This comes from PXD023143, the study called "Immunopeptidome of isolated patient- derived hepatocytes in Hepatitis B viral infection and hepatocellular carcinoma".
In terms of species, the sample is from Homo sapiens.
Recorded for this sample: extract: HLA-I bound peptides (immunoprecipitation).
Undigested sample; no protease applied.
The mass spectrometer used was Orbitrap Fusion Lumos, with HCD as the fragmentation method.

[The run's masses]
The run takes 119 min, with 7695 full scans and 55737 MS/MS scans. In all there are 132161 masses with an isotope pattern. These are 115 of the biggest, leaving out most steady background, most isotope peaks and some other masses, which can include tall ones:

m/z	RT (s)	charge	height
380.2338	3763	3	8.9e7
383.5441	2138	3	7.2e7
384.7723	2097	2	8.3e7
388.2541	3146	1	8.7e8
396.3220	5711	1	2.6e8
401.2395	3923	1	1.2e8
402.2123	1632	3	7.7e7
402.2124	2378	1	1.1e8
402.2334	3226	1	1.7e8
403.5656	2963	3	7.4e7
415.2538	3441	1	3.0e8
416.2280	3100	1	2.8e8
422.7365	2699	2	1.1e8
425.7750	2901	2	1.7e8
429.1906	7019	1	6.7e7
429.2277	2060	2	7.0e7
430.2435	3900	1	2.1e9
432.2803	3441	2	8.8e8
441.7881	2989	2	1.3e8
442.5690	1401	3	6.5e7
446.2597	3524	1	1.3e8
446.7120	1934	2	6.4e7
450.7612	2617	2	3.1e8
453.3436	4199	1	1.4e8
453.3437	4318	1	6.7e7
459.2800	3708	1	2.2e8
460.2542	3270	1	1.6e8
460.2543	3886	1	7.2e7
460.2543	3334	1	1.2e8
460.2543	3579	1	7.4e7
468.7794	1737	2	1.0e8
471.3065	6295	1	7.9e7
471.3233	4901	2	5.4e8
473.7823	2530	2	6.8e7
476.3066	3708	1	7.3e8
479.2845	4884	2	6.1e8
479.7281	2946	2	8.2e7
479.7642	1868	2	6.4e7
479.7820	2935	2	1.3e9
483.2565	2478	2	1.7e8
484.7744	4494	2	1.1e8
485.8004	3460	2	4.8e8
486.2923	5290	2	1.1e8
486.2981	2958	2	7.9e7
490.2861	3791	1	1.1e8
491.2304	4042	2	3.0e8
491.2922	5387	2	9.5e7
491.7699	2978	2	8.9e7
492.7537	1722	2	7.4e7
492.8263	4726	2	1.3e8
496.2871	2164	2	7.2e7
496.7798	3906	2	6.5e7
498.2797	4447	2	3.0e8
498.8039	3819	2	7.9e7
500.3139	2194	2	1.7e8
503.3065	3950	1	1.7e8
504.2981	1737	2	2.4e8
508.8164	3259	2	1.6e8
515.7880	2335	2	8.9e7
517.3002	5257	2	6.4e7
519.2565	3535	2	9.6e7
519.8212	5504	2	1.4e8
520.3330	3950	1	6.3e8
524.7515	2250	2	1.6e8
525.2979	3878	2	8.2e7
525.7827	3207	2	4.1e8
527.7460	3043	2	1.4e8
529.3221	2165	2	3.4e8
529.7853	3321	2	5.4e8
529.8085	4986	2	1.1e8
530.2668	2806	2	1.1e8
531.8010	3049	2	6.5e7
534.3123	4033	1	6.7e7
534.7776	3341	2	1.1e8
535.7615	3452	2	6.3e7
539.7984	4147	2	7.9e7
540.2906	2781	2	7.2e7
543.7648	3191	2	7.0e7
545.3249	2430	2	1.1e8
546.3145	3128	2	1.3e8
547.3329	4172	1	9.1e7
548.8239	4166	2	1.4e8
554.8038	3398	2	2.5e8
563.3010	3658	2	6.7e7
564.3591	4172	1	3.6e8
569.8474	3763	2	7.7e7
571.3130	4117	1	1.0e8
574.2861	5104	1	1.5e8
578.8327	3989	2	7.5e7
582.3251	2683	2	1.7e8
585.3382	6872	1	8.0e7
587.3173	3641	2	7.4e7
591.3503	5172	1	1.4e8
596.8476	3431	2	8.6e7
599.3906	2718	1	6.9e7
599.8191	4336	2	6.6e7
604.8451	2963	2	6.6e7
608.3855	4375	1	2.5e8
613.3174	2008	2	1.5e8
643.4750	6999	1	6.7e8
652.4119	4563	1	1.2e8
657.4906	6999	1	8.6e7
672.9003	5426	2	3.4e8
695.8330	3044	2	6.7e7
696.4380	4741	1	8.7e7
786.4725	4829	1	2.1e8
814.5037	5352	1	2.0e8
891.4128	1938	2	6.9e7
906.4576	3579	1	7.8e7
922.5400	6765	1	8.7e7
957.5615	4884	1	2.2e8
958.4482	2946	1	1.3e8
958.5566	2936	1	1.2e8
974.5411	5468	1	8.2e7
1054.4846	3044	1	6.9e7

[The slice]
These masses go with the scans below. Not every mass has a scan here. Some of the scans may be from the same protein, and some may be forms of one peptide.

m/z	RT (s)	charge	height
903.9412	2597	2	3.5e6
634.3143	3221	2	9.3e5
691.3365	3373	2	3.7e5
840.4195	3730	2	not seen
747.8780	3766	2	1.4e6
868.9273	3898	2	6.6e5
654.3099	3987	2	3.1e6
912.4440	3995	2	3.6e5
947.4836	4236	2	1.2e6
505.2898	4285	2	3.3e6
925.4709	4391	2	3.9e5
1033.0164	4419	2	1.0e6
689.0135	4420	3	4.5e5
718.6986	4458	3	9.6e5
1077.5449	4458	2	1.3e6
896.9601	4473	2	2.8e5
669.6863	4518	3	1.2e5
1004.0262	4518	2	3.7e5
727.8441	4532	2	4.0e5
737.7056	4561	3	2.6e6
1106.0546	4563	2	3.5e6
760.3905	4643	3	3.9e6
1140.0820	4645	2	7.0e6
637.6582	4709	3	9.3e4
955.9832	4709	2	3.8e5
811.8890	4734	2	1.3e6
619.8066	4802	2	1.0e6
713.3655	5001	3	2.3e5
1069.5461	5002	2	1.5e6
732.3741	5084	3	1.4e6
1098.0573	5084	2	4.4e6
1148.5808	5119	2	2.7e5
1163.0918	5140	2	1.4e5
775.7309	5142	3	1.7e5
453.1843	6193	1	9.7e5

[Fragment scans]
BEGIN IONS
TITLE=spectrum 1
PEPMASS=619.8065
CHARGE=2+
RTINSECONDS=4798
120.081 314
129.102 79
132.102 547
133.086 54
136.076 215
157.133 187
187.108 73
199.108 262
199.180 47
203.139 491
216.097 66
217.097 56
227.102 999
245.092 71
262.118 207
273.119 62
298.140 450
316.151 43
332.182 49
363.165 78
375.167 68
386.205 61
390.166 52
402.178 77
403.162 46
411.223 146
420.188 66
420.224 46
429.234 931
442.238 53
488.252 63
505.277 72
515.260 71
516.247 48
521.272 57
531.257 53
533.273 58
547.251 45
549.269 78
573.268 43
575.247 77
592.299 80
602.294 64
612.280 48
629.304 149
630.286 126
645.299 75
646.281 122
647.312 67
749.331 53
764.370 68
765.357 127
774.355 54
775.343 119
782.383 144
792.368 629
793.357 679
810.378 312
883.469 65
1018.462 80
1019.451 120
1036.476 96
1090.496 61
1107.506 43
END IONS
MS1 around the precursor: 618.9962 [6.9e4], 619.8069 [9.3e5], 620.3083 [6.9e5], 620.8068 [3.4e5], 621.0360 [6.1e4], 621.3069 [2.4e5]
Marked peaks: 227.102 -> PE internal, 429.234 -> y4, 793.357 -> b8-NH3, 792.368 -> b8-H2O, 132.102 -> y1, 203.139 -> y2, 298.140 -> PEA internal, 120.081 -> immonium F, 810.378 -> b8, 199.108 -> PE-CO internal, 136.076 -> immonium Y, 262.118 -> b2, 629.304 -> b7-H2O, 411.223 -> y4-H2O, 782.383 -> a8, 630.286 -> b7-NH3, 1019.451 -> b10-NH3, 1036.476 -> b10, 592.299 -> y5, 1018.462 -> b10-H2O, 363.165 -> b3, 402.178 -> b4-H2O, 505.277 -> a5, 245.092 -> b2-NH3, 515.260 -> b5-H2O, 375.167 -> GGYP internal, 647.312 -> b7, 216.097 -> NT internal, 420.188 -> b4, 273.119 -> NTG internal, 386.205 -> NTGL internal, 533.273 -> b5, 390.166 -> YPE internal, 332.182 -> y3, 516.247 -> b5-NH3, 403.162 -> b4-NH3, 1107.506 -> b11, 573.268 -> b6-NH3
Top candidate: FNTGLGGYPEAI
ID confidence: secure
Protein: Carbamoyl-phosphate synthase [ammonia], mitochondrial (CPS1, P31327)

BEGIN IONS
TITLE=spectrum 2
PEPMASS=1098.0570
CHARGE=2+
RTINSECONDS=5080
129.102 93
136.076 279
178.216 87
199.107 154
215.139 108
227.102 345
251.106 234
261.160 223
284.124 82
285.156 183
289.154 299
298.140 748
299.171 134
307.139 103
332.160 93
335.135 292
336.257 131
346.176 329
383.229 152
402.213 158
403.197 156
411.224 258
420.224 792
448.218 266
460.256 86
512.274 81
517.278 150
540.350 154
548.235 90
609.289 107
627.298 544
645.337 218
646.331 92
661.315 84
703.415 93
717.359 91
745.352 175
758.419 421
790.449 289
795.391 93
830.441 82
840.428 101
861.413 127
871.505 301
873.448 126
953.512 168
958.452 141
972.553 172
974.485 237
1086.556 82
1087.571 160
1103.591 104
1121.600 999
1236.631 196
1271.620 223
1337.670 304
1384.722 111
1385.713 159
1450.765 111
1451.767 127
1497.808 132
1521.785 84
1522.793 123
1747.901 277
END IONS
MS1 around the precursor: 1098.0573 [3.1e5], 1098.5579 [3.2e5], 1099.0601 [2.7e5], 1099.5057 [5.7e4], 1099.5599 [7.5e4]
Marked peaks: 1121.600 -> y10, 420.224 -> a5, 298.140 -> PEA internal, 627.298 -> PEAITD internal, 346.176 -> y3-H2O, 1337.670 -> y12, 790.449 -> y7, 136.076 -> immonium Y, 1747.901 -> y16, 448.218 -> b5, 411.224 -> PEAI internal, 251.106 -> y2, 645.337 -> PAYKGQ internal, 1236.631 -> y11, 285.156 -> b4, 745.352 -> b8, 953.512 -> y8, 517.278 -> PAYKG internal, 299.171 -> GQI internal, 1451.767 -> y13 13C, 1522.793 -> y14 13C, 1450.765 -> y13, 1103.591 -> y10-H2O, 840.428 -> b9-H2O, 332.160 -> PAY internal, 717.359 -> a8, 460.256 -> PAYK internal, 1521.785 -> y14, 284.124 -> DPA internal, 512.274 -> PEAIT internal
Top candidate: GLGGYPEAITDPAYKGQILTM
ID confidence: secure
Protein: Carbamoyl-phosphate synthase [ammonia], mitochondrial (CPS1, P31327)

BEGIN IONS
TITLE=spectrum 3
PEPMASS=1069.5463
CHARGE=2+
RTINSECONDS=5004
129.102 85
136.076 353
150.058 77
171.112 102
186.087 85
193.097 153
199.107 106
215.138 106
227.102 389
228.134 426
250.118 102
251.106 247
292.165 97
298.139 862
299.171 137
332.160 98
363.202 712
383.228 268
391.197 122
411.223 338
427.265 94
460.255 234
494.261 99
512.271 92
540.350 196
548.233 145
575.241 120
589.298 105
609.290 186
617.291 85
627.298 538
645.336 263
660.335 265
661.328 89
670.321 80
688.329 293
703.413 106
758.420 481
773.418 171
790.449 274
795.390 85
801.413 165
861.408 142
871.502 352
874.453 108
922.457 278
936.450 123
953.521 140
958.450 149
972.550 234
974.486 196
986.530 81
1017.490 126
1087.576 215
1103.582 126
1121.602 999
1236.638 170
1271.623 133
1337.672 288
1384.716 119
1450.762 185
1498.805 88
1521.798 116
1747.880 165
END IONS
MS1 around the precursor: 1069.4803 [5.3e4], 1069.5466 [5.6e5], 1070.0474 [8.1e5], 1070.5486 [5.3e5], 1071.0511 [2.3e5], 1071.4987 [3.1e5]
Against scan 2, the neutral mass is about 57.02 Da lighter. Recurring here: scan 2's y7, y8, y10, y11, y12, y13, y14 and y16. Moved by the same mass: that scan's b4 to 228.134 (b3 here), b5 to 391.197 (b4 here), b8 to 688.329 (b7 here).
Marked peaks: 1121.602 -> y10, 298.139 -> PEA internal, 363.202 -> a4, 627.298 -> PEAITD internal, 228.134 -> b3, 136.076 -> immonium Y, 411.223 -> PEAI internal, 688.329 -> b7, 1337.672 -> y12, 790.449 -> y7, 660.335 -> y12-H2O^2, 645.336 -> PAYKGQ internal, 251.106 -> y2, 460.255 -> PAYK internal, 1450.762 -> y13, 773.418 -> y7-NH3, 1236.638 -> y11, 1747.880 -> y16, 801.413 -> b8, 953.521 -> y8, 299.171 -> GQI internal, 1103.582 -> y10-H2O, 1017.490 -> b10, 391.197 -> b4, 1521.798 -> y14, 874.453 -> y16^2, 589.298 -> a6, 171.112 -> b2, 332.160 -> PAY internal, 427.265 -> KGQI internal, 512.271 -> PEAIT internal, 617.291 -> b6, 670.321 -> b7-H2O, 150.058 -> y1
Top candidate: LGGYPEAITDPAYKGQILTM
ID confidence: secure
Protein: Carbamoyl-phosphate synthase [ammonia], mitochondrial (CPS1, P31327)

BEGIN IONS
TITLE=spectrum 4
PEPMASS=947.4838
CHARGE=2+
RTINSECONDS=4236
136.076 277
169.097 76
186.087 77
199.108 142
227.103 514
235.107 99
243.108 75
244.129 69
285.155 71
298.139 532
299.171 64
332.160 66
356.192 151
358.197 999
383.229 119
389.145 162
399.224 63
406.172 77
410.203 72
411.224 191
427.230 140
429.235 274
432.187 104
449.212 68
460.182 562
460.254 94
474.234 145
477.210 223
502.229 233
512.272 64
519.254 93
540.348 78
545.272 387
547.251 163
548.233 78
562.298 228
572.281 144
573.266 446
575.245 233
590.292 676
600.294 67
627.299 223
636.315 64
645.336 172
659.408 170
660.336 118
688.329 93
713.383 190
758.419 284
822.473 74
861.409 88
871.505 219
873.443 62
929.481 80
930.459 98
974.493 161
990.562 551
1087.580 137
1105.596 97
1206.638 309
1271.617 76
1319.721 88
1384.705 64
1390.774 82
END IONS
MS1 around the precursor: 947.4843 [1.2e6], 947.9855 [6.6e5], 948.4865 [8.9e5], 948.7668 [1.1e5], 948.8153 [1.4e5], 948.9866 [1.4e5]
Marked peaks: 990.562 -> y9, 1206.638 -> y11, 136.076 -> immonium Y, 575.245 -> b6, 659.408 -> y6, 547.251 -> a6, 1087.580 -> y10-H2O, 660.336 -> a7, 1105.596 -> y10, 688.329 -> b7, 1319.721 -> y12, 822.473 -> y7
Top candidate: GGYPEAITDPAYKGQILT
ID confidence: probable
Protein: Carbamoyl-phosphate synthase [ammonia], mitochondrial (CPS1, P31327)

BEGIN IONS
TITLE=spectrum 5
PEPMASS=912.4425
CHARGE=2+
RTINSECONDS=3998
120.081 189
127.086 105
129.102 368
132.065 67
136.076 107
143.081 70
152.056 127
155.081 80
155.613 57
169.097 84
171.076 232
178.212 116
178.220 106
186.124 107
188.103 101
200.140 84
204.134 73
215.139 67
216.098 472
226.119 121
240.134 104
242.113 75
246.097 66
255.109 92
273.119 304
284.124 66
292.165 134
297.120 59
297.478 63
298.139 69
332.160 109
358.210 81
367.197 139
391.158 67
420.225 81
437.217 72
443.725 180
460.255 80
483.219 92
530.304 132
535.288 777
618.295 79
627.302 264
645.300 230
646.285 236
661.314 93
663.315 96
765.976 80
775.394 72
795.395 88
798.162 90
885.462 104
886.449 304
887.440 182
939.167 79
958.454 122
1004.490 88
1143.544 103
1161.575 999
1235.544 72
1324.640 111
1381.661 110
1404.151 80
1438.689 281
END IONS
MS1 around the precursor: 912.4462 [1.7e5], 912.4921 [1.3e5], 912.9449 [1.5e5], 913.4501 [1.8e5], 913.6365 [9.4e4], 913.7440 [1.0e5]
Marked peaks: 1161.575 -> y11, 535.288 -> y5, 216.098 -> b2, 273.119 -> b3, 1438.689 -> y14, 627.302 -> PEAITD internal, 646.285 -> b7-NH3, 645.300 -> b7-H2O, 367.197 -> y3, 292.165 -> YK internal, 1324.640 -> y12, 1381.661 -> y13, 332.160 -> PAY internal, 186.124 -> y2-H2O, 136.076 -> immonium Y, 188.103 -> a2, 663.315 -> b7, 483.219 -> b6-NH3, 255.109 -> b3-H2O, 169.097 -> PA internal, 420.225 -> y4-H2O, 460.255 -> PAYK internal, 204.134 -> y2, 298.139 -> PEA internal, 215.139 -> IT internal, 284.124 -> DPA internal
Top candidate: NTGLGGYPEAITDPAYKG
ID confidence: secure
Protein: Carbamoyl-phosphate synthase [ammonia], mitochondrial (CPS1, P31327)

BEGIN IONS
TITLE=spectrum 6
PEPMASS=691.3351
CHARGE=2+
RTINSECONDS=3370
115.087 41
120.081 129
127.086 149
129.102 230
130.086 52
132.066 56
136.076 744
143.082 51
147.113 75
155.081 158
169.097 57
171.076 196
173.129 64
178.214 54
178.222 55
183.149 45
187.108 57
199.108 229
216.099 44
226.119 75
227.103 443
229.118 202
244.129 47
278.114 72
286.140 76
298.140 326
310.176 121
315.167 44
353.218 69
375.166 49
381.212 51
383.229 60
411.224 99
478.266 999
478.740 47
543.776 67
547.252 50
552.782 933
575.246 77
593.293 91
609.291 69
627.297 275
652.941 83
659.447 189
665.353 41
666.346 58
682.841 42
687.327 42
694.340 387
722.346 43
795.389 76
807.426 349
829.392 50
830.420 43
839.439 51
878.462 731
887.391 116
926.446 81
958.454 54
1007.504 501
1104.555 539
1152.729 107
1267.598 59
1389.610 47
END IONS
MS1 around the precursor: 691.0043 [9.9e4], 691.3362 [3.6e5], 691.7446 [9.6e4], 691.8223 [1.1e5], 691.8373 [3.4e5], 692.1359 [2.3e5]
Compared with scan 4, this peptide measures about 512.30 Da lighter. Recurring here: that scan's b6. Moved by the same mass: scan 4's y6 to 147.113 (y1 here), y7 to 310.176 (y2 here), y9 to 478.266 (y4 here), y10 to 593.293 (y5 here), y11 to 694.340 (y6 here).
Marked peaks: 478.266 -> y4, 552.782 -> y10^2, 136.076 -> immonium Y, 878.462 -> y8, 1104.555 -> y10, 1007.504 -> y9, 227.103 -> PE internal, 694.340 -> y6, 807.426 -> y7, 298.140 -> PEA internal, 627.297 -> PEAITD internal, 129.102 -> y1-H2O, 199.108 -> PE-CO internal, 310.176 -> y2, 411.224 -> PEAI internal, 593.293 -> y5, 575.246 -> b6, 147.113 -> y1, 278.114 -> b3, 543.776 -> y10-H2O^2, 169.097 -> PA internal, 130.086 -> y1-NH3, 381.212 -> y3, 547.252 -> a6, 375.166 -> b4
Top candidate: GGYPEAITDPAYK
ID confidence: secure
Protein: Carbamoyl-phosphate synthase [ammonia], mitochondrial (CPS1, P31327)

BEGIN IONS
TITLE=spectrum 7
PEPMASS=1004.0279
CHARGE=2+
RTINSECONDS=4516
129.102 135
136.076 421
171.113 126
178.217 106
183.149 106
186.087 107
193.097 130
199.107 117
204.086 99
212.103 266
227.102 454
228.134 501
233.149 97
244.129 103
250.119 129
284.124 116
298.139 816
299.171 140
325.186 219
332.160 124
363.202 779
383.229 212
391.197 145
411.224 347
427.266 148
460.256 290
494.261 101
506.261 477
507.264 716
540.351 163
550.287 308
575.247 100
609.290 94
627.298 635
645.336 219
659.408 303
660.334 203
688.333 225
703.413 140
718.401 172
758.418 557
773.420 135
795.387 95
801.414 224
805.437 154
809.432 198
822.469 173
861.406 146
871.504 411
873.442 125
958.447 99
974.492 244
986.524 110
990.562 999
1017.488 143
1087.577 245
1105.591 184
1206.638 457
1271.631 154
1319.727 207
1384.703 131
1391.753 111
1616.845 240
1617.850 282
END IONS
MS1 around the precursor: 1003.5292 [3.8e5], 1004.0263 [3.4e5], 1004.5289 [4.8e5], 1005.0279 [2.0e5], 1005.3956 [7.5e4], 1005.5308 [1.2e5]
Against scan 4, the neutral mass is about 113.09 Da heavier. The peaks in common include scan 4's y6, y7, y9, y10, y11 and y12. Moved by the same mass: scan 4's b6 to 688.333 (b7 here), b7 to 801.414 (b8 here).
Marked peaks: 990.562 -> y9, 298.139 -> PEA internal, 363.202 -> a4, 627.298 -> PEAITD internal, 228.134 -> b3, 1206.638 -> y11, 136.076 -> immonium Y, 411.224 -> PEAI internal, 659.408 -> y6, 460.256 -> PAYK internal, 1617.850 -> y15 13C, 1087.577 -> y10-H2O, 1616.845 -> y15, 688.333 -> b7, 801.414 -> b8, 645.336 -> PAYKGQ internal, 1319.727 -> y12, 660.334 -> a7, 1105.591 -> y10, 822.469 -> y7, 805.437 -> y7-NH3, 427.266 -> KGQI internal, 391.197 -> b4, 1017.488 -> b10, 299.171 -> GQI internal, 773.420 -> a8, 171.113 -> b2, 332.160 -> PAY internal, 284.124 -> DPA internal, 233.149 -> y2
Top candidate: LGGYPEAITDPAYKGQILT
ID confidence: secure
Protein: Carbamoyl-phosphate synthase [ammonia], mitochondrial (CPS1, P31327)

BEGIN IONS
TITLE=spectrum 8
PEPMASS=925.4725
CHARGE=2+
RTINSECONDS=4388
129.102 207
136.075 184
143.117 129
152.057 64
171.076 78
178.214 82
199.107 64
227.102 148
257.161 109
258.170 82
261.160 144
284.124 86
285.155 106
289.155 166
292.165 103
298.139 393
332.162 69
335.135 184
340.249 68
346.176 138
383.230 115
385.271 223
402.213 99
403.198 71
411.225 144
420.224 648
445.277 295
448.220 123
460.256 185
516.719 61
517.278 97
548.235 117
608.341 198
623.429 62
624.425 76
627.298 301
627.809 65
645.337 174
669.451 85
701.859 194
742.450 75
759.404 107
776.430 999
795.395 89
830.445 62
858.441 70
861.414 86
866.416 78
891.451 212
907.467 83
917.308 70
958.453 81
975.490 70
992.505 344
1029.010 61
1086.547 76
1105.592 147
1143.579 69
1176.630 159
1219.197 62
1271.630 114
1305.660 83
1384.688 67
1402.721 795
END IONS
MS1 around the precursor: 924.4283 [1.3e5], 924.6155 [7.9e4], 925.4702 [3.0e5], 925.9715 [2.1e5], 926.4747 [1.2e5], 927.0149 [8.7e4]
Compared with scan 2, the neutral mass is about 345.17 Da lighter. Recurring here: that scan's b4 and b5. Shifted by that mass: that scan's y7 to 445.277 (y4 here), y8 to 608.341 (y5 here), y10 to 776.430 (y7 here), y11 to 891.451 (y8 here), y12 to 992.505 (y9 here).
Marked peaks: 776.430 -> y7, 1402.721 -> y13, 420.224 -> a5, 298.139 -> PEA internal, 992.505 -> y9, 627.298 -> PEAITD internal, 445.277 -> y4, 891.451 -> y8, 608.341 -> y5, 701.859 -> y13^2, 460.256 -> PAYK internal, 136.075 -> immonium Y, 645.337 -> PAYKGQ internal, 1176.630 -> y11, 227.102 -> PE internal, 1105.592 -> y10, 411.225 -> PEAI internal, 143.117 -> a2, 448.220 -> b5, 257.161 -> a4, 759.404 -> y7-NH3, 285.155 -> b4, 292.165 -> YK internal, 517.278 -> PAYKG internal, 284.124 -> DPA internal, 1305.660 -> y12, 858.441 -> b9, 975.490 -> y9-NH3, 332.162 -> PAY internal, 199.107 -> PE-CO internal, 830.445 -> a9
Top candidate: GLGGYPEAITDPAYKGQI
ID confidence: secure
Protein: Carbamoyl-phosphate synthase [ammonia], mitochondrial (CPS1, P31327)

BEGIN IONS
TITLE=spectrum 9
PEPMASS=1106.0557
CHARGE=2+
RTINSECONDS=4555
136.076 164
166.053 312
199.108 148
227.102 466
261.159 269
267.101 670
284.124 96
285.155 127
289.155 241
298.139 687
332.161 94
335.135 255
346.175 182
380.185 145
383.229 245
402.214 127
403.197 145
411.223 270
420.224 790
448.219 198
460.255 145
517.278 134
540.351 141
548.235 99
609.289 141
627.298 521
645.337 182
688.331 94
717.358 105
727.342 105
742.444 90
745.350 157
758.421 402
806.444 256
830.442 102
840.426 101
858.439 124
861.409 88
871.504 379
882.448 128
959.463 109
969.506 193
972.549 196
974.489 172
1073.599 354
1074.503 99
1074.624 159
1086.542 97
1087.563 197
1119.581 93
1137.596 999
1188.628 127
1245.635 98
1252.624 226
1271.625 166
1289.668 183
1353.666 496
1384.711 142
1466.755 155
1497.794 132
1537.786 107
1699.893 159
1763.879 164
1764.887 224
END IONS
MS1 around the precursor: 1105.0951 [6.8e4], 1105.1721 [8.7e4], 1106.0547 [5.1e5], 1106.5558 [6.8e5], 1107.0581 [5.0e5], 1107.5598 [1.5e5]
Compared with scan 2, this peptide measures about 16.00 Da heavier. Shared peaks include scan 2's b4, b5 and b8. Shifted by that mass: that scan's y2 to 267.101, y7 to 806.444, y8 to 969.506, y10 to 1137.596, y11 to 1252.624.
Marked peaks: 1137.596 -> y10, 420.224 -> a5, 298.139 -> PEA internal, 267.101 -> y2, 627.298 -> PEAITD internal, 1353.666 -> y12, 1073.599 -> y10-CH4SO, 166.053 -> y1, 411.223 -> PEAI internal, 806.444 -> y7, 1252.624 -> y11, 1764.887 -> y16 13C, 448.219 -> b5, 969.506 -> y8, 1289.668 -> y12-CH4SO, 645.337 -> PAYKGQ internal, 136.076 -> immonium Y, 1763.879 -> y16, 1699.893 -> y16-CH4SO, 745.350 -> b8, 1466.755 -> y13, 460.255 -> PAYK internal, 380.185 -> y3, 517.278 -> PAYKG internal, 882.448 -> y16^2, 285.155 -> b4, 1188.628 -> y11-CH4SO, 858.439 -> b9, 1537.786 -> y14, 717.358 -> a8, 727.342 -> b8-H2O, 830.442 -> a9, 840.426 -> b9-H2O, 1074.503 -> b11, 284.124 -> DPA internal, 332.161 -> PAY internal, 1119.581 -> y10-H2O, 742.444 -> y7-CH4SO
Top candidate: GLGGYPEAITDPAYKGQILTM[Oxidation]
ID confidence: secure
Protein: Carbamoyl-phosphate synthase [ammonia], mitochondrial (CPS1, P31327)

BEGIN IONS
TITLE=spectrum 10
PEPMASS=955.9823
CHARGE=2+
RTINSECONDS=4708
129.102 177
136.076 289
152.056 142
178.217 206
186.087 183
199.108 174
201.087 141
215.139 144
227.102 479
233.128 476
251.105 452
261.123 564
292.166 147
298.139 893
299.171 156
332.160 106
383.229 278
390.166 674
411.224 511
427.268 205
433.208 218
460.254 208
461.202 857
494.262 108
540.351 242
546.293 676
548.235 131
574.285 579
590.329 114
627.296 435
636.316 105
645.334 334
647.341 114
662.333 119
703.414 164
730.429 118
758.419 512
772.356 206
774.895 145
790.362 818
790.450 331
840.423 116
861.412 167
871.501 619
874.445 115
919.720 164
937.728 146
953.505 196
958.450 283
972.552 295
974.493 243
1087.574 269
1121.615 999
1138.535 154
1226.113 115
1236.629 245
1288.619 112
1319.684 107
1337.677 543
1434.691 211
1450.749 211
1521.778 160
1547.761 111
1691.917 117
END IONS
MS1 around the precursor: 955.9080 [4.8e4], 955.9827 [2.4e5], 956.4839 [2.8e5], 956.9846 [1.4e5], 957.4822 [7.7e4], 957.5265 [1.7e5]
Compared with scan 3, this peptide measures about 227.13 Da lighter. Shared peaks include scan 3's y2, y7, y8, y11, y12, y13, y14 and y16^2. Moved by the same mass: scan 3's b6 to 390.166 (b3 here), b7 to 461.202 (b4 here), b8 to 574.285 (b5 here), b10 to 790.362 (b7 here).
Marked peaks: 298.139 -> PEA internal, 461.202 -> b4, 790.362 -> b7, 546.293 -> a5, 390.166 -> b3, 574.285 -> b5, 261.123 -> b2, 1337.677 -> y12, 411.224 -> PEAI internal, 227.102 -> PE internal, 233.128 -> a2, 251.105 -> y2, 627.296 -> PEAITD internal, 645.334 -> y6-NH3, 790.450 -> y7, 136.076 -> immonium Y, 958.450 -> b9, 1236.629 -> y11, 433.208 -> a4, 1434.691 -> b13, 1450.749 -> y13, 460.254 -> PAYK internal, 772.356 -> b7-H2O, 427.268 -> KGQI internal, 953.505 -> y8, 186.087 -> GQ internal, 199.108 -> PE-CO internal, 1521.778 -> y14, 299.171 -> GQI internal, 292.166 -> YK internal, 215.139 -> IT internal, 201.087 -> EA internal, 874.445 -> y16^2, 1288.619 -> b12-H2O, 1547.761 -> b14, 332.160 -> PAY internal
Top candidate: YPEAITDPAYKGQILTM
ID confidence: secure
Protein: Carbamoyl-phosphate synthase [ammonia], mitochondrial (CPS1, P31327)

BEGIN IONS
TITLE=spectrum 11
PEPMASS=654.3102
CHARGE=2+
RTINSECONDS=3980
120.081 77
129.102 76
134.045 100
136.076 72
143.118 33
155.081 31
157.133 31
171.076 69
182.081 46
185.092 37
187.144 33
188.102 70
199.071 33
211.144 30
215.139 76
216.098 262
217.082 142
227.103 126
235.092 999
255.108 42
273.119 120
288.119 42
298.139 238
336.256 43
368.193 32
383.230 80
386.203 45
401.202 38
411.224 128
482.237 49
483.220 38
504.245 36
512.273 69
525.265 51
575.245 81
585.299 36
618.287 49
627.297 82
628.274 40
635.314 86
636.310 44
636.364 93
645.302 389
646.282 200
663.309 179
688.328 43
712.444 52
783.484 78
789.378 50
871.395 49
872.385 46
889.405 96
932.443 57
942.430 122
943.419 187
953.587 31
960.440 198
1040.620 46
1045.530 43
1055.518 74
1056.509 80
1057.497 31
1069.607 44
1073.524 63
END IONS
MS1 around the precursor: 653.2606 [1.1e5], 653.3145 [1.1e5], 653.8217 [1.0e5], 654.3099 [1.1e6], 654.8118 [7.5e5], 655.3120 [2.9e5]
Compared with scan 5, the neutral mass is about 516.26 Da lighter. Shared peaks include scan 5's b2, b3 and b7. Shifted by that mass: that scan's y11 to 645.302 (y6 here).
Marked peaks: 235.092 -> y2, 645.302 -> y6, 216.098 -> b2, 298.139 -> PEA internal, 646.282 -> b7-NH3, 960.440 -> b10, 943.419 -> b10-NH3, 663.309 -> b7, 217.082 -> y2-H2O, 411.224 -> PEAI internal, 227.103 -> PE internal, 942.430 -> b10-H2O, 273.119 -> b3, 134.045 -> y1, 889.405 -> b9, 635.314 -> a7, 627.297 -> y6-H2O, 1056.509 -> b11-NH3, 215.139 -> IT internal, 1055.518 -> b11-H2O, 136.076 -> immonium Y, 188.102 -> a2, 512.273 -> PEAIT internal, 1073.524 -> b11, 932.443 -> a10, 871.395 -> b9-H2O, 482.237 -> b6-H2O, 872.385 -> b9-NH3, 386.203 -> b4, 1045.530 -> a11, 255.108 -> b3-H2O, 401.202 -> y4-H2O, 483.220 -> b6-NH3, 187.144 -> IT-CO internal, 199.071 -> b2-NH3, 368.193 -> b4-H2O
Top candidate: NTGLGGYPEAITD
ID confidence: secure
Protein: Carbamoyl-phosphate synthase [ammonia], mitochondrial (CPS1, P31327)

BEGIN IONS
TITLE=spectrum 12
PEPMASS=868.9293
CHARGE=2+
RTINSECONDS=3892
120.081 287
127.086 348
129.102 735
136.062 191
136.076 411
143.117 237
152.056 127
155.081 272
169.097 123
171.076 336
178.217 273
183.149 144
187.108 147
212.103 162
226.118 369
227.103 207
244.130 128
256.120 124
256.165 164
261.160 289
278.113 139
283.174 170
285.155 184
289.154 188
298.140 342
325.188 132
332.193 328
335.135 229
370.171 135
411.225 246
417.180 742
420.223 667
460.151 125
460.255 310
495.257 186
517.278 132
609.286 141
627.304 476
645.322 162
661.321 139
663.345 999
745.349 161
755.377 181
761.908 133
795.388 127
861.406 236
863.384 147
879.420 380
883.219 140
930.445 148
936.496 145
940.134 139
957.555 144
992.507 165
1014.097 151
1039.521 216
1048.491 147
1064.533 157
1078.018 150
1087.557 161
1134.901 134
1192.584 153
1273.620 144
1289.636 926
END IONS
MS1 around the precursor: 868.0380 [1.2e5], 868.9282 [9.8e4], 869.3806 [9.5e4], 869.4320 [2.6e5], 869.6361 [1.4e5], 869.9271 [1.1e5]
Compared with scan 8, the neutral mass is about 113.09 Da lighter. Recurring here: scan 8's b4. Shifted by that mass: scan 8's b9 to 745.349 (b8 here), y4 to 332.193 (y3 here), y5 to 495.257 (y4 here), y7 to 663.345 (y6 here), y9 to 879.420 (y8 here).
Marked peaks: 663.345 -> y6, 1289.636 -> y12, 420.223 -> AYKG internal, 136.076 -> immonium Y, 879.420 -> y8, 298.140 -> PEA internal, 332.193 -> y3, 460.255 -> PAYK internal, 411.225 -> PEAI internal, 143.117 -> a2, 861.406 -> y8-H2O, 495.257 -> y4, 285.155 -> b4, 992.507 -> y9, 645.322 -> y12^2, 745.349 -> b8, 1192.584 -> y11, 278.113 -> GGY internal, 517.278 -> PAYKG internal
Top candidate: GLGGYPEAITDPAYKGQ
ID confidence: secure
Protein: Carbamoyl-phosphate synthase [ammonia], mitochondrial (CPS1, P31327)

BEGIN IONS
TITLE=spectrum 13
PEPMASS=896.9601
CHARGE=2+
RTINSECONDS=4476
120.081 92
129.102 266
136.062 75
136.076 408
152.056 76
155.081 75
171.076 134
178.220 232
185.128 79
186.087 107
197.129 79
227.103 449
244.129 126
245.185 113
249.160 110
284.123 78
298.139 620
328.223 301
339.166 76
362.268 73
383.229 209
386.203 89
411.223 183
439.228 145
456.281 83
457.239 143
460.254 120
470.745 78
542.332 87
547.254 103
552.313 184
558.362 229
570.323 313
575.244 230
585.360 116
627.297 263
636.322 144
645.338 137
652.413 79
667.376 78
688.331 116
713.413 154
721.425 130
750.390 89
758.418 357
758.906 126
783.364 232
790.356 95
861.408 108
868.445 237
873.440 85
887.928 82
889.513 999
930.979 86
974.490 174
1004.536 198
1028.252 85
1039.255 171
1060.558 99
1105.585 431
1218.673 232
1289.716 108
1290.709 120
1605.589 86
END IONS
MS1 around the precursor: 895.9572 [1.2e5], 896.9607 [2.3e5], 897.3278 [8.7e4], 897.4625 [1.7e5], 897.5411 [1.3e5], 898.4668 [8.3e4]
Compared with scan 4, this peptide measures about 101.05 Da lighter. The peaks in common include scan 4's b6 and b7. Shifted by that mass: that scan's y6 to 558.362 (y5 here), y7 to 721.425 (y6 here), y9 to 889.513 (y8 here), y10 to 1004.536 (y9 here), y11 to 1105.585 (y10 here).
Marked peaks: 889.513 -> y8, 298.139 -> PEA internal, 1105.585 -> y10, 136.076 -> immonium Y, 758.418 -> y14^2, 627.297 -> PEAITD internal, 868.445 -> y16^2, 1218.673 -> y11, 575.244 -> b6, 558.362 -> y5, 1004.536 -> y9, 411.223 -> PEAI internal, 645.338 -> PAYKGQ internal, 721.425 -> y6, 460.254 -> PAYK internal, 1290.709 -> y12 13C, 688.331 -> b7, 245.185 -> y2, 1289.716 -> y12, 547.254 -> a6, 284.123 -> DPA internal
Top candidate: GGYPEAITDPAYKGQIL
ID confidence: secure
Protein: Carbamoyl-phosphate synthase [ammonia], mitochondrial (CPS1, P31327)

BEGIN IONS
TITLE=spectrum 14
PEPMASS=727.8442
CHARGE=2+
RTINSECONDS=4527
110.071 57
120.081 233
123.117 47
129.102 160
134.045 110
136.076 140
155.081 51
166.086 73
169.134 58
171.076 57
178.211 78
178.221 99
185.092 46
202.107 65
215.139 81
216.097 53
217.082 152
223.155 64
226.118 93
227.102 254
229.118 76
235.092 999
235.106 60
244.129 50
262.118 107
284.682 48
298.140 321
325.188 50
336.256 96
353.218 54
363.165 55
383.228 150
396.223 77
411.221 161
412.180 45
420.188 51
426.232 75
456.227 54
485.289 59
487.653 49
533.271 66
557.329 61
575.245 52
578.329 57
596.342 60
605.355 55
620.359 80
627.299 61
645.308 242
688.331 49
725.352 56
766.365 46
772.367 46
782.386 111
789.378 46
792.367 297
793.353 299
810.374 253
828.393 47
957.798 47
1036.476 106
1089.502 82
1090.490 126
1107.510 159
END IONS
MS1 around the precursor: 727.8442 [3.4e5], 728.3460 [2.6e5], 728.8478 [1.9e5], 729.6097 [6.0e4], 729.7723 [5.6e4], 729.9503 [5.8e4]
Compared with scan 11, the neutral mass is about 147.07 Da heavier. The peaks in common include scan 11's y1, y2 and y6. Moved by the same mass: scan 11's b2 to 363.165 (b3 here), b3 to 420.188 (b4 here), b4 to 533.271 (b5 here), b7 to 810.374 (b8 here), b9 to 1036.476 (b10 here).
Marked peaks: 235.092 -> y2, 298.140 -> PEA internal, 793.353 -> b8-NH3, 792.367 -> b8-H2O, 227.102 -> PE internal, 810.374 -> b8, 645.308 -> y6, 120.081 -> immonium F, 411.221 -> PEAI internal, 1107.510 -> b11, 217.082 -> y2-H2O, 136.076 -> immonium Y, 1090.490 -> b11-NH3, 782.386 -> a8, 134.045 -> y1, 262.118 -> b2, 1036.476 -> b10, 1089.502 -> b11-H2O, 215.139 -> IT internal, 533.271 -> b5, 627.299 -> y6-H2O, 363.165 -> b3, 216.097 -> NT internal, 420.188 -> b4
Top candidate: FNTGLGGYPEAITD
ID confidence: secure
Protein: Carbamoyl-phosphate synthase [ammonia], mitochondrial (CPS1, P31327)

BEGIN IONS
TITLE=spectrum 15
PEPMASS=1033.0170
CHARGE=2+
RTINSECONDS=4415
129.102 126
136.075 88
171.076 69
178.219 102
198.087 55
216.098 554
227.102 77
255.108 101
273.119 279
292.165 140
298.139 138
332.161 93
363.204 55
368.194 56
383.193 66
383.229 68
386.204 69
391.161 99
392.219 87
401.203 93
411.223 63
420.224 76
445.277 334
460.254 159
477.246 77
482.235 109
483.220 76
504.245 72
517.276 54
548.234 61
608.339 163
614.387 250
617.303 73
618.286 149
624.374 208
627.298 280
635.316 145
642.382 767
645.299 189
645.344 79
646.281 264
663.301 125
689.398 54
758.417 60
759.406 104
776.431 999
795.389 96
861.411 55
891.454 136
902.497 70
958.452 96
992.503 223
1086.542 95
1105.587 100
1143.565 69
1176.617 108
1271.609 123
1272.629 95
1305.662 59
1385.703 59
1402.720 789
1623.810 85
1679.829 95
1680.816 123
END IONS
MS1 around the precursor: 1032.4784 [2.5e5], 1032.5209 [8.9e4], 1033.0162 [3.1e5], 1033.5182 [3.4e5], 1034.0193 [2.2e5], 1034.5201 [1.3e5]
Compared with scan 8, this peptide measures about 215.09 Da heavier. The peaks in common include that scan's y5, y7, y8, y9, y10, y11, y12 and y13.
Marked peaks: 776.431 -> y7, 1402.720 -> y13, 216.098 -> b2, 445.277 -> y4, 627.298 -> PEAITD internal, 273.119 -> b3, 646.281 -> b7-NH3, 992.503 -> y9, 645.299 -> b7-H2O, 608.339 -> y5, 460.254 -> PAYK internal, 292.165 -> YK internal, 298.139 -> PEA internal, 891.454 -> y8, 482.235 -> b6-H2O, 1176.617 -> y11, 759.406 -> y7-NH3, 255.108 -> b3-H2O, 1105.587 -> y10, 958.452 -> b19-H2O^2, 1679.829 -> y16, 332.161 -> PAY internal, 401.203 -> AITD internal, 136.075 -> immonium Y, 477.246 -> YKGQ internal, 227.102 -> PE internal, 483.220 -> b6-NH3, 420.224 -> AYKG internal, 386.204 -> b4, 411.223 -> PEAI internal, 1385.703 -> y13-NH3, 1305.662 -> y12, 368.194 -> b4-H2O, 363.204 -> AYK internal, 198.087 -> b2-H2O, 517.276 -> PAYKG internal
Top candidate: NTGLGGYPEAITDPAYKGQI
ID confidence: secure
Protein: Carbamoyl-phosphate synthase [ammonia], mitochondrial (CPS1, P31327)

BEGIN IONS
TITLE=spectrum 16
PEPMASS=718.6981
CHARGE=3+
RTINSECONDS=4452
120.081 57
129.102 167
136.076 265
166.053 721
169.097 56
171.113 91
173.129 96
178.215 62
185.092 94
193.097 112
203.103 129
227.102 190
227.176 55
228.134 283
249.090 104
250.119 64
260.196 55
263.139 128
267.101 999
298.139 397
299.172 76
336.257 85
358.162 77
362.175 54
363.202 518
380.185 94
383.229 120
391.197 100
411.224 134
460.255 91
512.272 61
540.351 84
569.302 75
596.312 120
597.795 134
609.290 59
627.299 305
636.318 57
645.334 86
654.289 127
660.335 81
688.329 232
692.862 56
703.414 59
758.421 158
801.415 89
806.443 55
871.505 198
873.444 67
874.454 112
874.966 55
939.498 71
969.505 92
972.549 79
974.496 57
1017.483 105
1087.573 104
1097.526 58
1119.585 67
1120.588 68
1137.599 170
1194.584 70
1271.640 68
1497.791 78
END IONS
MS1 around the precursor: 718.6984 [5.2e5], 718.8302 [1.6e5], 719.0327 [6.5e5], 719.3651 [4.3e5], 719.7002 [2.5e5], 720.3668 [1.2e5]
Against scan 3, the neutral mass is about 15.99 Da heavier. Shared peaks include scan 3's b2, b3, b4, b7, b8 and b10. Moved by the same mass: that scan's y1 to 166.053, y2 to 267.101, y7 to 806.443, y8 to 969.505, y10 to 1137.599.
Marked peaks: 267.101 -> y2, 166.053 -> y1, 363.202 -> a4, 298.139 -> PEA internal, 627.299 -> PEAITD internal, 228.134 -> b3, 136.076 -> immonium Y, 688.329 -> b7, 227.102 -> PE internal, 1137.599 -> y10, 411.224 -> PEAI internal, 203.103 -> y2-CH4SO, 1017.483 -> b10, 249.090 -> y2-H2O, 391.197 -> b4, 380.185 -> y3, 969.505 -> y8, 171.113 -> b2, 460.255 -> PAYK internal, 801.415 -> b8, 645.334 -> PAYKGQ internal, 660.335 -> y6-H2O, 299.172 -> GQI internal, 569.302 -> y10^2, 1120.588 -> y10-H2O 13C, 873.444 -> y16-H2O^2, 1119.585 -> y10-H2O, 512.272 -> PEAIT internal, 169.097 -> PA internal, 227.176 -> IL internal, 806.443 -> y7, 362.175 -> y3-H2O
Top candidate: LGGYPEAITDPAYKGQILTM[Oxidation]
ID confidence: secure
Protein: Carbamoyl-phosphate synthase [ammonia], mitochondrial (CPS1, P31327)

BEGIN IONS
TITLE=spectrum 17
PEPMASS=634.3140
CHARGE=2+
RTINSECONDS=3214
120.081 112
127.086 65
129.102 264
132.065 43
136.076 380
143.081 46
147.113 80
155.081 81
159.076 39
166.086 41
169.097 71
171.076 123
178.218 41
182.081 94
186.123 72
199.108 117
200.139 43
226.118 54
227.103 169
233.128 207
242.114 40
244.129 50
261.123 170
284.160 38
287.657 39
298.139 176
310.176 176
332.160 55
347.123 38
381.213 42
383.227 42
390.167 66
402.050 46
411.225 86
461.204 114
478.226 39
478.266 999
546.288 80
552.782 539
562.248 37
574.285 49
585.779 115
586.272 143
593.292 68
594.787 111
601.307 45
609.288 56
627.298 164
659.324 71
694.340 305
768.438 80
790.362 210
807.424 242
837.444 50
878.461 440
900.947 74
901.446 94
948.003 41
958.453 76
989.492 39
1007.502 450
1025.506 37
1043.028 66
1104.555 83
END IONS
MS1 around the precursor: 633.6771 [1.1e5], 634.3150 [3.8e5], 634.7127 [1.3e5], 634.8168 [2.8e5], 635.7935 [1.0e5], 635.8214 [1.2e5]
Compared with scan 6, this peptide measures about 114.04 Da lighter. Recurring here: scan 6's y4, y5, y6, y7, y8, y9, y10 and y10^2. Shifted by that mass: that scan's b4 to 261.123 (b2 here), b6 to 461.204 (b4 here).
Marked peaks: 478.266 -> y4, 552.782 -> y10^2, 1007.502 -> y9, 878.461 -> y8, 136.076 -> immonium Y, 694.340 -> y6, 129.102 -> y1-H2O, 807.424 -> y7, 790.362 -> b7, 233.128 -> a2, 310.176 -> y2, 298.139 -> PEA internal, 261.123 -> b2, 227.103 -> PE internal, 627.298 -> PEAITD internal, 199.108 -> PE-CO internal, 461.204 -> b4, 411.225 -> PEAI internal, 1104.555 -> y10, 147.113 -> y1, 546.288 -> a5, 958.453 -> b9, 169.097 -> PA internal, 593.292 -> y5, 390.167 -> b3, 332.160 -> PAY internal, 574.285 -> b5, 381.213 -> y3, 989.492 -> y9-H2O
Top candidate: YPEAITDPAYK
ID confidence: secure
Protein: Carbamoyl-phosphate synthase [ammonia], mitochondrial (CPS1, P31327)

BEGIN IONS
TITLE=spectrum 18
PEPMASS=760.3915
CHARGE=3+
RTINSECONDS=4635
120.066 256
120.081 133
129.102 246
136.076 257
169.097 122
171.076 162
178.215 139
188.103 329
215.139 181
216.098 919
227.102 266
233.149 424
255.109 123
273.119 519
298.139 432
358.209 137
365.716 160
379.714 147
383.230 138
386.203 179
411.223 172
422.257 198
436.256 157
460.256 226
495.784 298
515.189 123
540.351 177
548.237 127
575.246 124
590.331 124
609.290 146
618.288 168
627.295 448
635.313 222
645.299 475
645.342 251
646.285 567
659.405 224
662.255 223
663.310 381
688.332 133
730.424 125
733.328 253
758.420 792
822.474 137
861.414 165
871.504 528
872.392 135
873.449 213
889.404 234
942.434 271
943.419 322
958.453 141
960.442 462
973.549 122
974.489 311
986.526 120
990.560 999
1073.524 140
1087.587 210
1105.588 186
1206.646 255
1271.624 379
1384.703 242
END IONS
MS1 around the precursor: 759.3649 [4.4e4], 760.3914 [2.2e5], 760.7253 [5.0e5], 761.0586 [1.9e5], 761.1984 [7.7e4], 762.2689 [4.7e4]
Compared with scan 15, the neutral mass is about 214.13 Da heavier. Recurring here: scan 15's b2, b3 and b4. Moved by the same mass: scan 15's y4 to 659.405 (y6 here), y5 to 822.474 (y7 here), y7 to 990.560 (y9 here), y8 to 1105.588 (y10 here), y9 to 1206.646 (y11 here).
Marked peaks: 990.560 -> y9, 216.098 -> b2, 646.285 -> b7-NH3, 273.119 -> b3, 645.299 -> b7-H2O, 960.442 -> b10, 627.295 -> PEAITD internal, 298.139 -> PEA internal, 233.149 -> y2, 663.310 -> b7, 188.103 -> a2, 943.419 -> b10-NH3, 495.784 -> y9^2, 942.434 -> b10-H2O, 227.102 -> PE internal, 136.076 -> immonium Y, 120.066 -> y1, 1206.646 -> y11, 889.404 -> b9, 460.256 -> PAYK internal, 659.405 -> y6, 635.313 -> a7, 1087.587 -> y10-H2O, 1105.588 -> y10, 215.139 -> y2-H2O, 386.203 -> b4, 411.223 -> PEAI internal, 861.414 -> a9, 958.453 -> b19-H2O^2, 1073.524 -> b11, 822.474 -> y7, 358.209 -> a4, 255.109 -> b3-H2O, 169.097 -> PA internal
Top candidate: NTGLGGYPEAITDPAYKGQILT
ID confidence: secure
Protein: Carbamoyl-phosphate synthase [ammonia], mitochondrial (CPS1, P31327)

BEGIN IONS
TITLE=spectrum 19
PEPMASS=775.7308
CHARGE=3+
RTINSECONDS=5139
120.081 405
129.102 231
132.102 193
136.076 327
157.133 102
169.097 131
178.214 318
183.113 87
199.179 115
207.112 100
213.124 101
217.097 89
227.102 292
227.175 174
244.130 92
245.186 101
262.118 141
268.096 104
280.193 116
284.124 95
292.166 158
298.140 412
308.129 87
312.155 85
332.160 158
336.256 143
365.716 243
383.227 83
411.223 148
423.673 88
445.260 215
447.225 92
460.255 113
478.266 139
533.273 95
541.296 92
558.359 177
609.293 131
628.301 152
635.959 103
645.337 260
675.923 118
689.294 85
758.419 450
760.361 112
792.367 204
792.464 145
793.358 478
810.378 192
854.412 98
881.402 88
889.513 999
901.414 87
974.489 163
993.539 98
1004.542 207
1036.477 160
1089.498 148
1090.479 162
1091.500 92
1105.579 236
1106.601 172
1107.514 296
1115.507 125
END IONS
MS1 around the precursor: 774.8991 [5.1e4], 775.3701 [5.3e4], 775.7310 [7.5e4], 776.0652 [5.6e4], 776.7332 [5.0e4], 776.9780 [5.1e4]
Against scan 13, this peptide measures about 532.26 Da heavier. The peaks in common include scan 13's y2, y5, y8, y9 and y10. Shifted by that mass: that scan's b6 to 1107.514 (b11 here).
Marked peaks: 889.513 -> y8, 793.358 -> b8-NH3, 298.140 -> PEA internal, 120.081 -> immonium F, 136.076 -> immonium Y, 1107.514 -> b11, 227.102 -> PE internal, 645.337 -> PAYKGQ internal, 1105.579 -> y10, 445.260 -> y8^2, 1004.542 -> y9, 792.367 -> b8-H2O, 132.102 -> y1, 810.378 -> b8, 558.359 -> y5, 227.175 -> y2-H2O, 1090.479 -> b11-NH3, 1036.477 -> b10, 292.166 -> YK internal, 332.160 -> PAY internal, 1089.498 -> b11-H2O, 411.223 -> PEAI internal, 792.464 -> y7, 262.118 -> b2, 169.097 -> PA internal, 460.255 -> PAYK internal, 245.186 -> y2, 284.124 -> DPA internal, 533.273 -> b5
Top candidate: FNTGLGGYPEAITDPAYKGQIL
ID confidence: secure
Protein: Carbamoyl-phosphate synthase [ammonia], mitochondrial (CPS1, P31327)

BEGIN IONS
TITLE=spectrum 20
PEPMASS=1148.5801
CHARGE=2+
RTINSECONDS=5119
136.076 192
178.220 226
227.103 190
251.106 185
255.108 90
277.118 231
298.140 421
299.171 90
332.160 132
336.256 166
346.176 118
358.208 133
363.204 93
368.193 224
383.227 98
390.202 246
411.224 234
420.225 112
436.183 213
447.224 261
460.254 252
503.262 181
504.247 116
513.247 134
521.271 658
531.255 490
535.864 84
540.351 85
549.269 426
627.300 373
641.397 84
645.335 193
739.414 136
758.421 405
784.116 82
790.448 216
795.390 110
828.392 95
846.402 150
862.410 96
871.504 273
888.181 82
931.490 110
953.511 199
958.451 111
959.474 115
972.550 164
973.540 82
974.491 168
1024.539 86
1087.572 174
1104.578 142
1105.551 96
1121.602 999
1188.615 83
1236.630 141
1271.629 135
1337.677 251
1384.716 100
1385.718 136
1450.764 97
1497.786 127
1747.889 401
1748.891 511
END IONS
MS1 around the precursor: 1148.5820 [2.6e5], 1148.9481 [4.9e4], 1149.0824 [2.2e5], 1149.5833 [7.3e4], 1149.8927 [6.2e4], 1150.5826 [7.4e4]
Compared with scan 2, this peptide measures about 101.05 Da heavier. Recurring here: that scan's y2, y7, y8, y10, y11, y12, y13 and y16. Moved by the same mass: that scan's b5 to 549.269 (b6 here), b8 to 846.402 (b9 here).
Marked peaks: 1121.602 -> y10, 521.271 -> a6, 1748.891 -> y16 13C, 531.255 -> b6-H2O, 549.269 -> b6, 298.140 -> PEA internal, 1747.889 -> y16, 627.300 -> PEAITD internal, 460.254 -> PAYK internal, 1337.677 -> y12, 411.224 -> PEAI internal, 368.193 -> b5-H2O, 790.448 -> y7, 953.511 -> y8, 645.335 -> y6-NH3, 136.076 -> immonium Y, 251.106 -> y2, 846.402 -> b9, 1104.578 -> y10-NH3, 1236.630 -> y11, 332.160 -> PAY internal, 346.176 -> y3-H2O, 959.474 -> b10, 420.225 -> AYKG internal, 931.490 -> a10, 1450.764 -> y13, 828.392 -> b9-H2O, 363.204 -> AYK internal, 299.171 -> GQI internal, 1024.539 -> y9
Top candidate: TGLGGYPEAITDPAYKGQILTM
ID confidence: probable
Protein: Carbamoyl-phosphate synthase [ammonia], mitochondrial (CPS1, P31327)

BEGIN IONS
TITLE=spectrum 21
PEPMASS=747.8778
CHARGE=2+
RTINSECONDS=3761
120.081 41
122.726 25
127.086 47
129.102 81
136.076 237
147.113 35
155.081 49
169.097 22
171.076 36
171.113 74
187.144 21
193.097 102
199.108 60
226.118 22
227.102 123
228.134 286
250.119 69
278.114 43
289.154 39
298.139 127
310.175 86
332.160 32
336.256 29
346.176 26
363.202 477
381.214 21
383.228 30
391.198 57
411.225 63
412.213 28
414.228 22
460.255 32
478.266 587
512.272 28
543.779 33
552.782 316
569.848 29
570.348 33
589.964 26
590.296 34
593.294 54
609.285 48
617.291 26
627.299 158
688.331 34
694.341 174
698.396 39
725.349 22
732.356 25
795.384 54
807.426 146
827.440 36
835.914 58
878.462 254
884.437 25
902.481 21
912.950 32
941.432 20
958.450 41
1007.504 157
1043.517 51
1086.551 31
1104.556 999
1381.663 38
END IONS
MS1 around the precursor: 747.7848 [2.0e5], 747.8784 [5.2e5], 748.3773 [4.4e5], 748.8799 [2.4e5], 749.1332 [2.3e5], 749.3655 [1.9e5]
Against scan 6, this peptide measures about 113.09 Da heavier. Shared peaks include scan 6's y4, y5, y6, y7, y8, y9, y10 and y10^2. Shifted by that mass: that scan's b3 to 391.198 (b4 here), b6 to 688.331 (b7 here).
Marked peaks: 1104.556 -> y10, 478.266 -> y4, 363.202 -> y3-H2O, 552.782 -> y10^2, 228.134 -> b3, 878.462 -> y8, 136.076 -> immonium Y, 694.341 -> y6, 627.299 -> PEAITD internal, 1007.504 -> y9, 807.426 -> y7, 298.139 -> PEA internal, 227.102 -> PE internal, 310.175 -> y2, 129.102 -> y1-H2O, 171.113 -> b2, 411.225 -> PEAI internal, 199.108 -> PE-CO internal, 391.198 -> b4, 593.294 -> y5, 278.114 -> GGY internal, 1381.663 -> y13, 147.113 -> y1, 688.331 -> b7, 543.779 -> y10-H2O^2, 460.255 -> y4-H2O, 332.160 -> PAY internal, 1086.551 -> y10-H2O, 512.272 -> PEAIT internal, 617.291 -> b6, 169.097 -> PA internal, 381.214 -> y3
Top candidate: LGGYPEAITDPAYK
ID confidence: secure
Protein: Carbamoyl-phosphate synthase [ammonia], mitochondrial (CPS1, P31327)

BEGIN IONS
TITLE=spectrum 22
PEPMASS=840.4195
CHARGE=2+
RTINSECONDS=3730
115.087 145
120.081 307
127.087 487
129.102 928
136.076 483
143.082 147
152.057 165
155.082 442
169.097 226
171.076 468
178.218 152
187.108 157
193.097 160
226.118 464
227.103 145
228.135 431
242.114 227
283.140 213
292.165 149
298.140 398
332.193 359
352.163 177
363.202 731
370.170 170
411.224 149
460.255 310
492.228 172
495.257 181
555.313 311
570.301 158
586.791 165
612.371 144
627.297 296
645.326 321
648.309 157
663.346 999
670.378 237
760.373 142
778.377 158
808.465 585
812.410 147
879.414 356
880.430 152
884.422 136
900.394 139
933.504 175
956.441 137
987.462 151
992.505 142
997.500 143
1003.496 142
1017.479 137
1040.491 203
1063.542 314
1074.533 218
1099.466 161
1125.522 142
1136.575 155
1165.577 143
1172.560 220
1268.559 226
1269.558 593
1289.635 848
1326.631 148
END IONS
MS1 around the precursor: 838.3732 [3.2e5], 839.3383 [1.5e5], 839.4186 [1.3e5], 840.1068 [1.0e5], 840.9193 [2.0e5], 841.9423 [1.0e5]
Against scan 12, this peptide measures about 57.02 Da lighter. Recurring here: scan 12's y3, y4, y6, y8, y9, y12 and y12^2. Moved by the same mass: that scan's b4 to 228.135 (b3 here).
Marked peaks: 663.346 -> y6, 1289.635 -> y12, 363.202 -> AYK internal, 136.076 -> immonium Y, 228.135 -> b3, 298.140 -> PEA internal, 332.193 -> y3, 879.414 -> y8, 645.326 -> y12^2, 1063.542 -> y10, 460.255 -> PAYK internal, 627.297 -> PEAITD internal, 495.257 -> y4, 778.377 -> y7, 411.224 -> PEAI internal, 992.505 -> y9
Top candidate: LGGYPEAITDPAYKGQ
ID confidence: secure
Protein: Carbamoyl-phosphate synthase [ammonia], mitochondrial (CPS1, P31327)

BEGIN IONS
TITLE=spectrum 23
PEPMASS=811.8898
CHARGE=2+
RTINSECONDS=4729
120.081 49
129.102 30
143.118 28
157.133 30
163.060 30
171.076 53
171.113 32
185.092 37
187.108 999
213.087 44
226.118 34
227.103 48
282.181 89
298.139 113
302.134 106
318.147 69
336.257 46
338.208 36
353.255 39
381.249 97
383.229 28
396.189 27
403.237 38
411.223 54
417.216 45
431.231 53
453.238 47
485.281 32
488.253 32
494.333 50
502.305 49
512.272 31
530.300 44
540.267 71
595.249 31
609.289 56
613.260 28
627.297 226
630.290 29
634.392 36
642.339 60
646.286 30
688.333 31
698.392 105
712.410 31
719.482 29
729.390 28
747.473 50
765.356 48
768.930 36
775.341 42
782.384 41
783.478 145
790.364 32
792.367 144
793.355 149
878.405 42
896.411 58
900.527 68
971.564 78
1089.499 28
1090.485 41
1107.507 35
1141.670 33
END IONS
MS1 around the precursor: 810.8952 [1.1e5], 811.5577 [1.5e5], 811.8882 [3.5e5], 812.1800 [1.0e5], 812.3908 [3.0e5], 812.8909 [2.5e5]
Relative to scan 19, this peptide measures about 702.41 Da lighter. Recurring here: that scan's b11. Moved by the same mass: scan 19's y8 to 187.108 (y2 here), y9 to 302.134 (y3 here).
Marked peaks: 187.108 -> y2, 627.297 -> PEAITD internal, 793.355 -> b8-NH3, 792.367 -> b8-H2O, 298.139 -> PEA internal, 302.134 -> y3, 318.147 -> GYP internal, 411.223 -> PEAI internal, 120.081 -> immonium F, 1090.485 -> y11, 1107.507 -> b11, 512.272 -> PEAIT internal, 630.290 -> b7-NH3, 1089.499 -> b11-H2O
Top candidate: FNTGLGGYPEAITDPA
ID confidence: probable
Protein: Carbamoyl-phosphate synthase [ammonia], mitochondrial (CPS1, P31327)

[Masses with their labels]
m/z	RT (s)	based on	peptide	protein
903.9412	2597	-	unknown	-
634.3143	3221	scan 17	YPEAITDPAYK	CPS1
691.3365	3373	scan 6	GGYPEAITDPAYK	CPS1
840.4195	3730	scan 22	LGGYPEAITDPAYKGQ	CPS1
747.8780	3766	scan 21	LGGYPEAITDPAYK	CPS1
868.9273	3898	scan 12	GLGGYPEAITDPAYKGQ	CPS1
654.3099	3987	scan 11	NTGLGGYPEAITD	CPS1
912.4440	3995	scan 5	NTGLGGYPEAITDPAYKG	CPS1
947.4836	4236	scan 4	GGYPEAITDPAYKGQILT	CPS1
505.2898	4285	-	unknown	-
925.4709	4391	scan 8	GLGGYPEAITDPAYKGQI	CPS1
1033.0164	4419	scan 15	NTGLGGYPEAITDPAYKGQI	CPS1
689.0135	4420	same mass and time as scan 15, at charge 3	NTGLGGYPEAITDPAYKGQI	CPS1
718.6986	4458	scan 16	LGGYPEAITDPAYKGQILTM[Oxidation]	CPS1
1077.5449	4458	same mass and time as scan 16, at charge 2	LGGYPEAITDPAYKGQILTM[Oxidation]	CPS1
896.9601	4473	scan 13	GGYPEAITDPAYKGQIL	CPS1
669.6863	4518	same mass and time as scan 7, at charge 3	LGGYPEAITDPAYKGQILT	CPS1
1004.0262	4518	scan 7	LGGYPEAITDPAYKGQILT	CPS1
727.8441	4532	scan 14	FNTGLGGYPEAITD	CPS1
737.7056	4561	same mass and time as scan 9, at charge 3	GLGGYPEAITDPAYKGQILTM[Oxidation]	CPS1
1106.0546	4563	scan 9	GLGGYPEAITDPAYKGQILTM[Oxidation]	CPS1
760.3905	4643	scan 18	NTGLGGYPEAITDPAYKGQILT	CPS1
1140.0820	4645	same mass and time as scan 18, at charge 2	NTGLGGYPEAITDPAYKGQILT	CPS1
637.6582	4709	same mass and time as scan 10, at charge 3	YPEAITDPAYKGQILTM	CPS1
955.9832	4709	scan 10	YPEAITDPAYKGQILTM	CPS1
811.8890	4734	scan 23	FNTGLGGYPEAITDPA	CPS1
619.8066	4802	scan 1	FNTGLGGYPEAI	CPS1
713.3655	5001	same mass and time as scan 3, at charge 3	LGGYPEAITDPAYKGQILTM	CPS1
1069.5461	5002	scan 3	LGGYPEAITDPAYKGQILTM	CPS1
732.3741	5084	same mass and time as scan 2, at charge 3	GLGGYPEAITDPAYKGQILTM	CPS1
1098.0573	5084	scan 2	GLGGYPEAITDPAYKGQILTM	CPS1
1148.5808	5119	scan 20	TGLGGYPEAITDPAYKGQILTM	CPS1
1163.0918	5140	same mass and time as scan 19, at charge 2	FNTGLGGYPEAITDPAYKGQIL	CPS1
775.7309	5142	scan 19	FNTGLGGYPEAITDPAYKGQIL	CPS1
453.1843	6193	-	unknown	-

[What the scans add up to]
- Scans 1, 2, 3, 4, 5, 6, 7, 8, 9, 10, 11, 12, 13, 14, 15, 16, 17, 18, 19, 20, 21, 22 and 23: 21 peptides of Carbamoyl-phosphate synthase [ammonia], mitochondrial (CPS1, P31327). These scans cover residues 73-96 of its 1500 residues.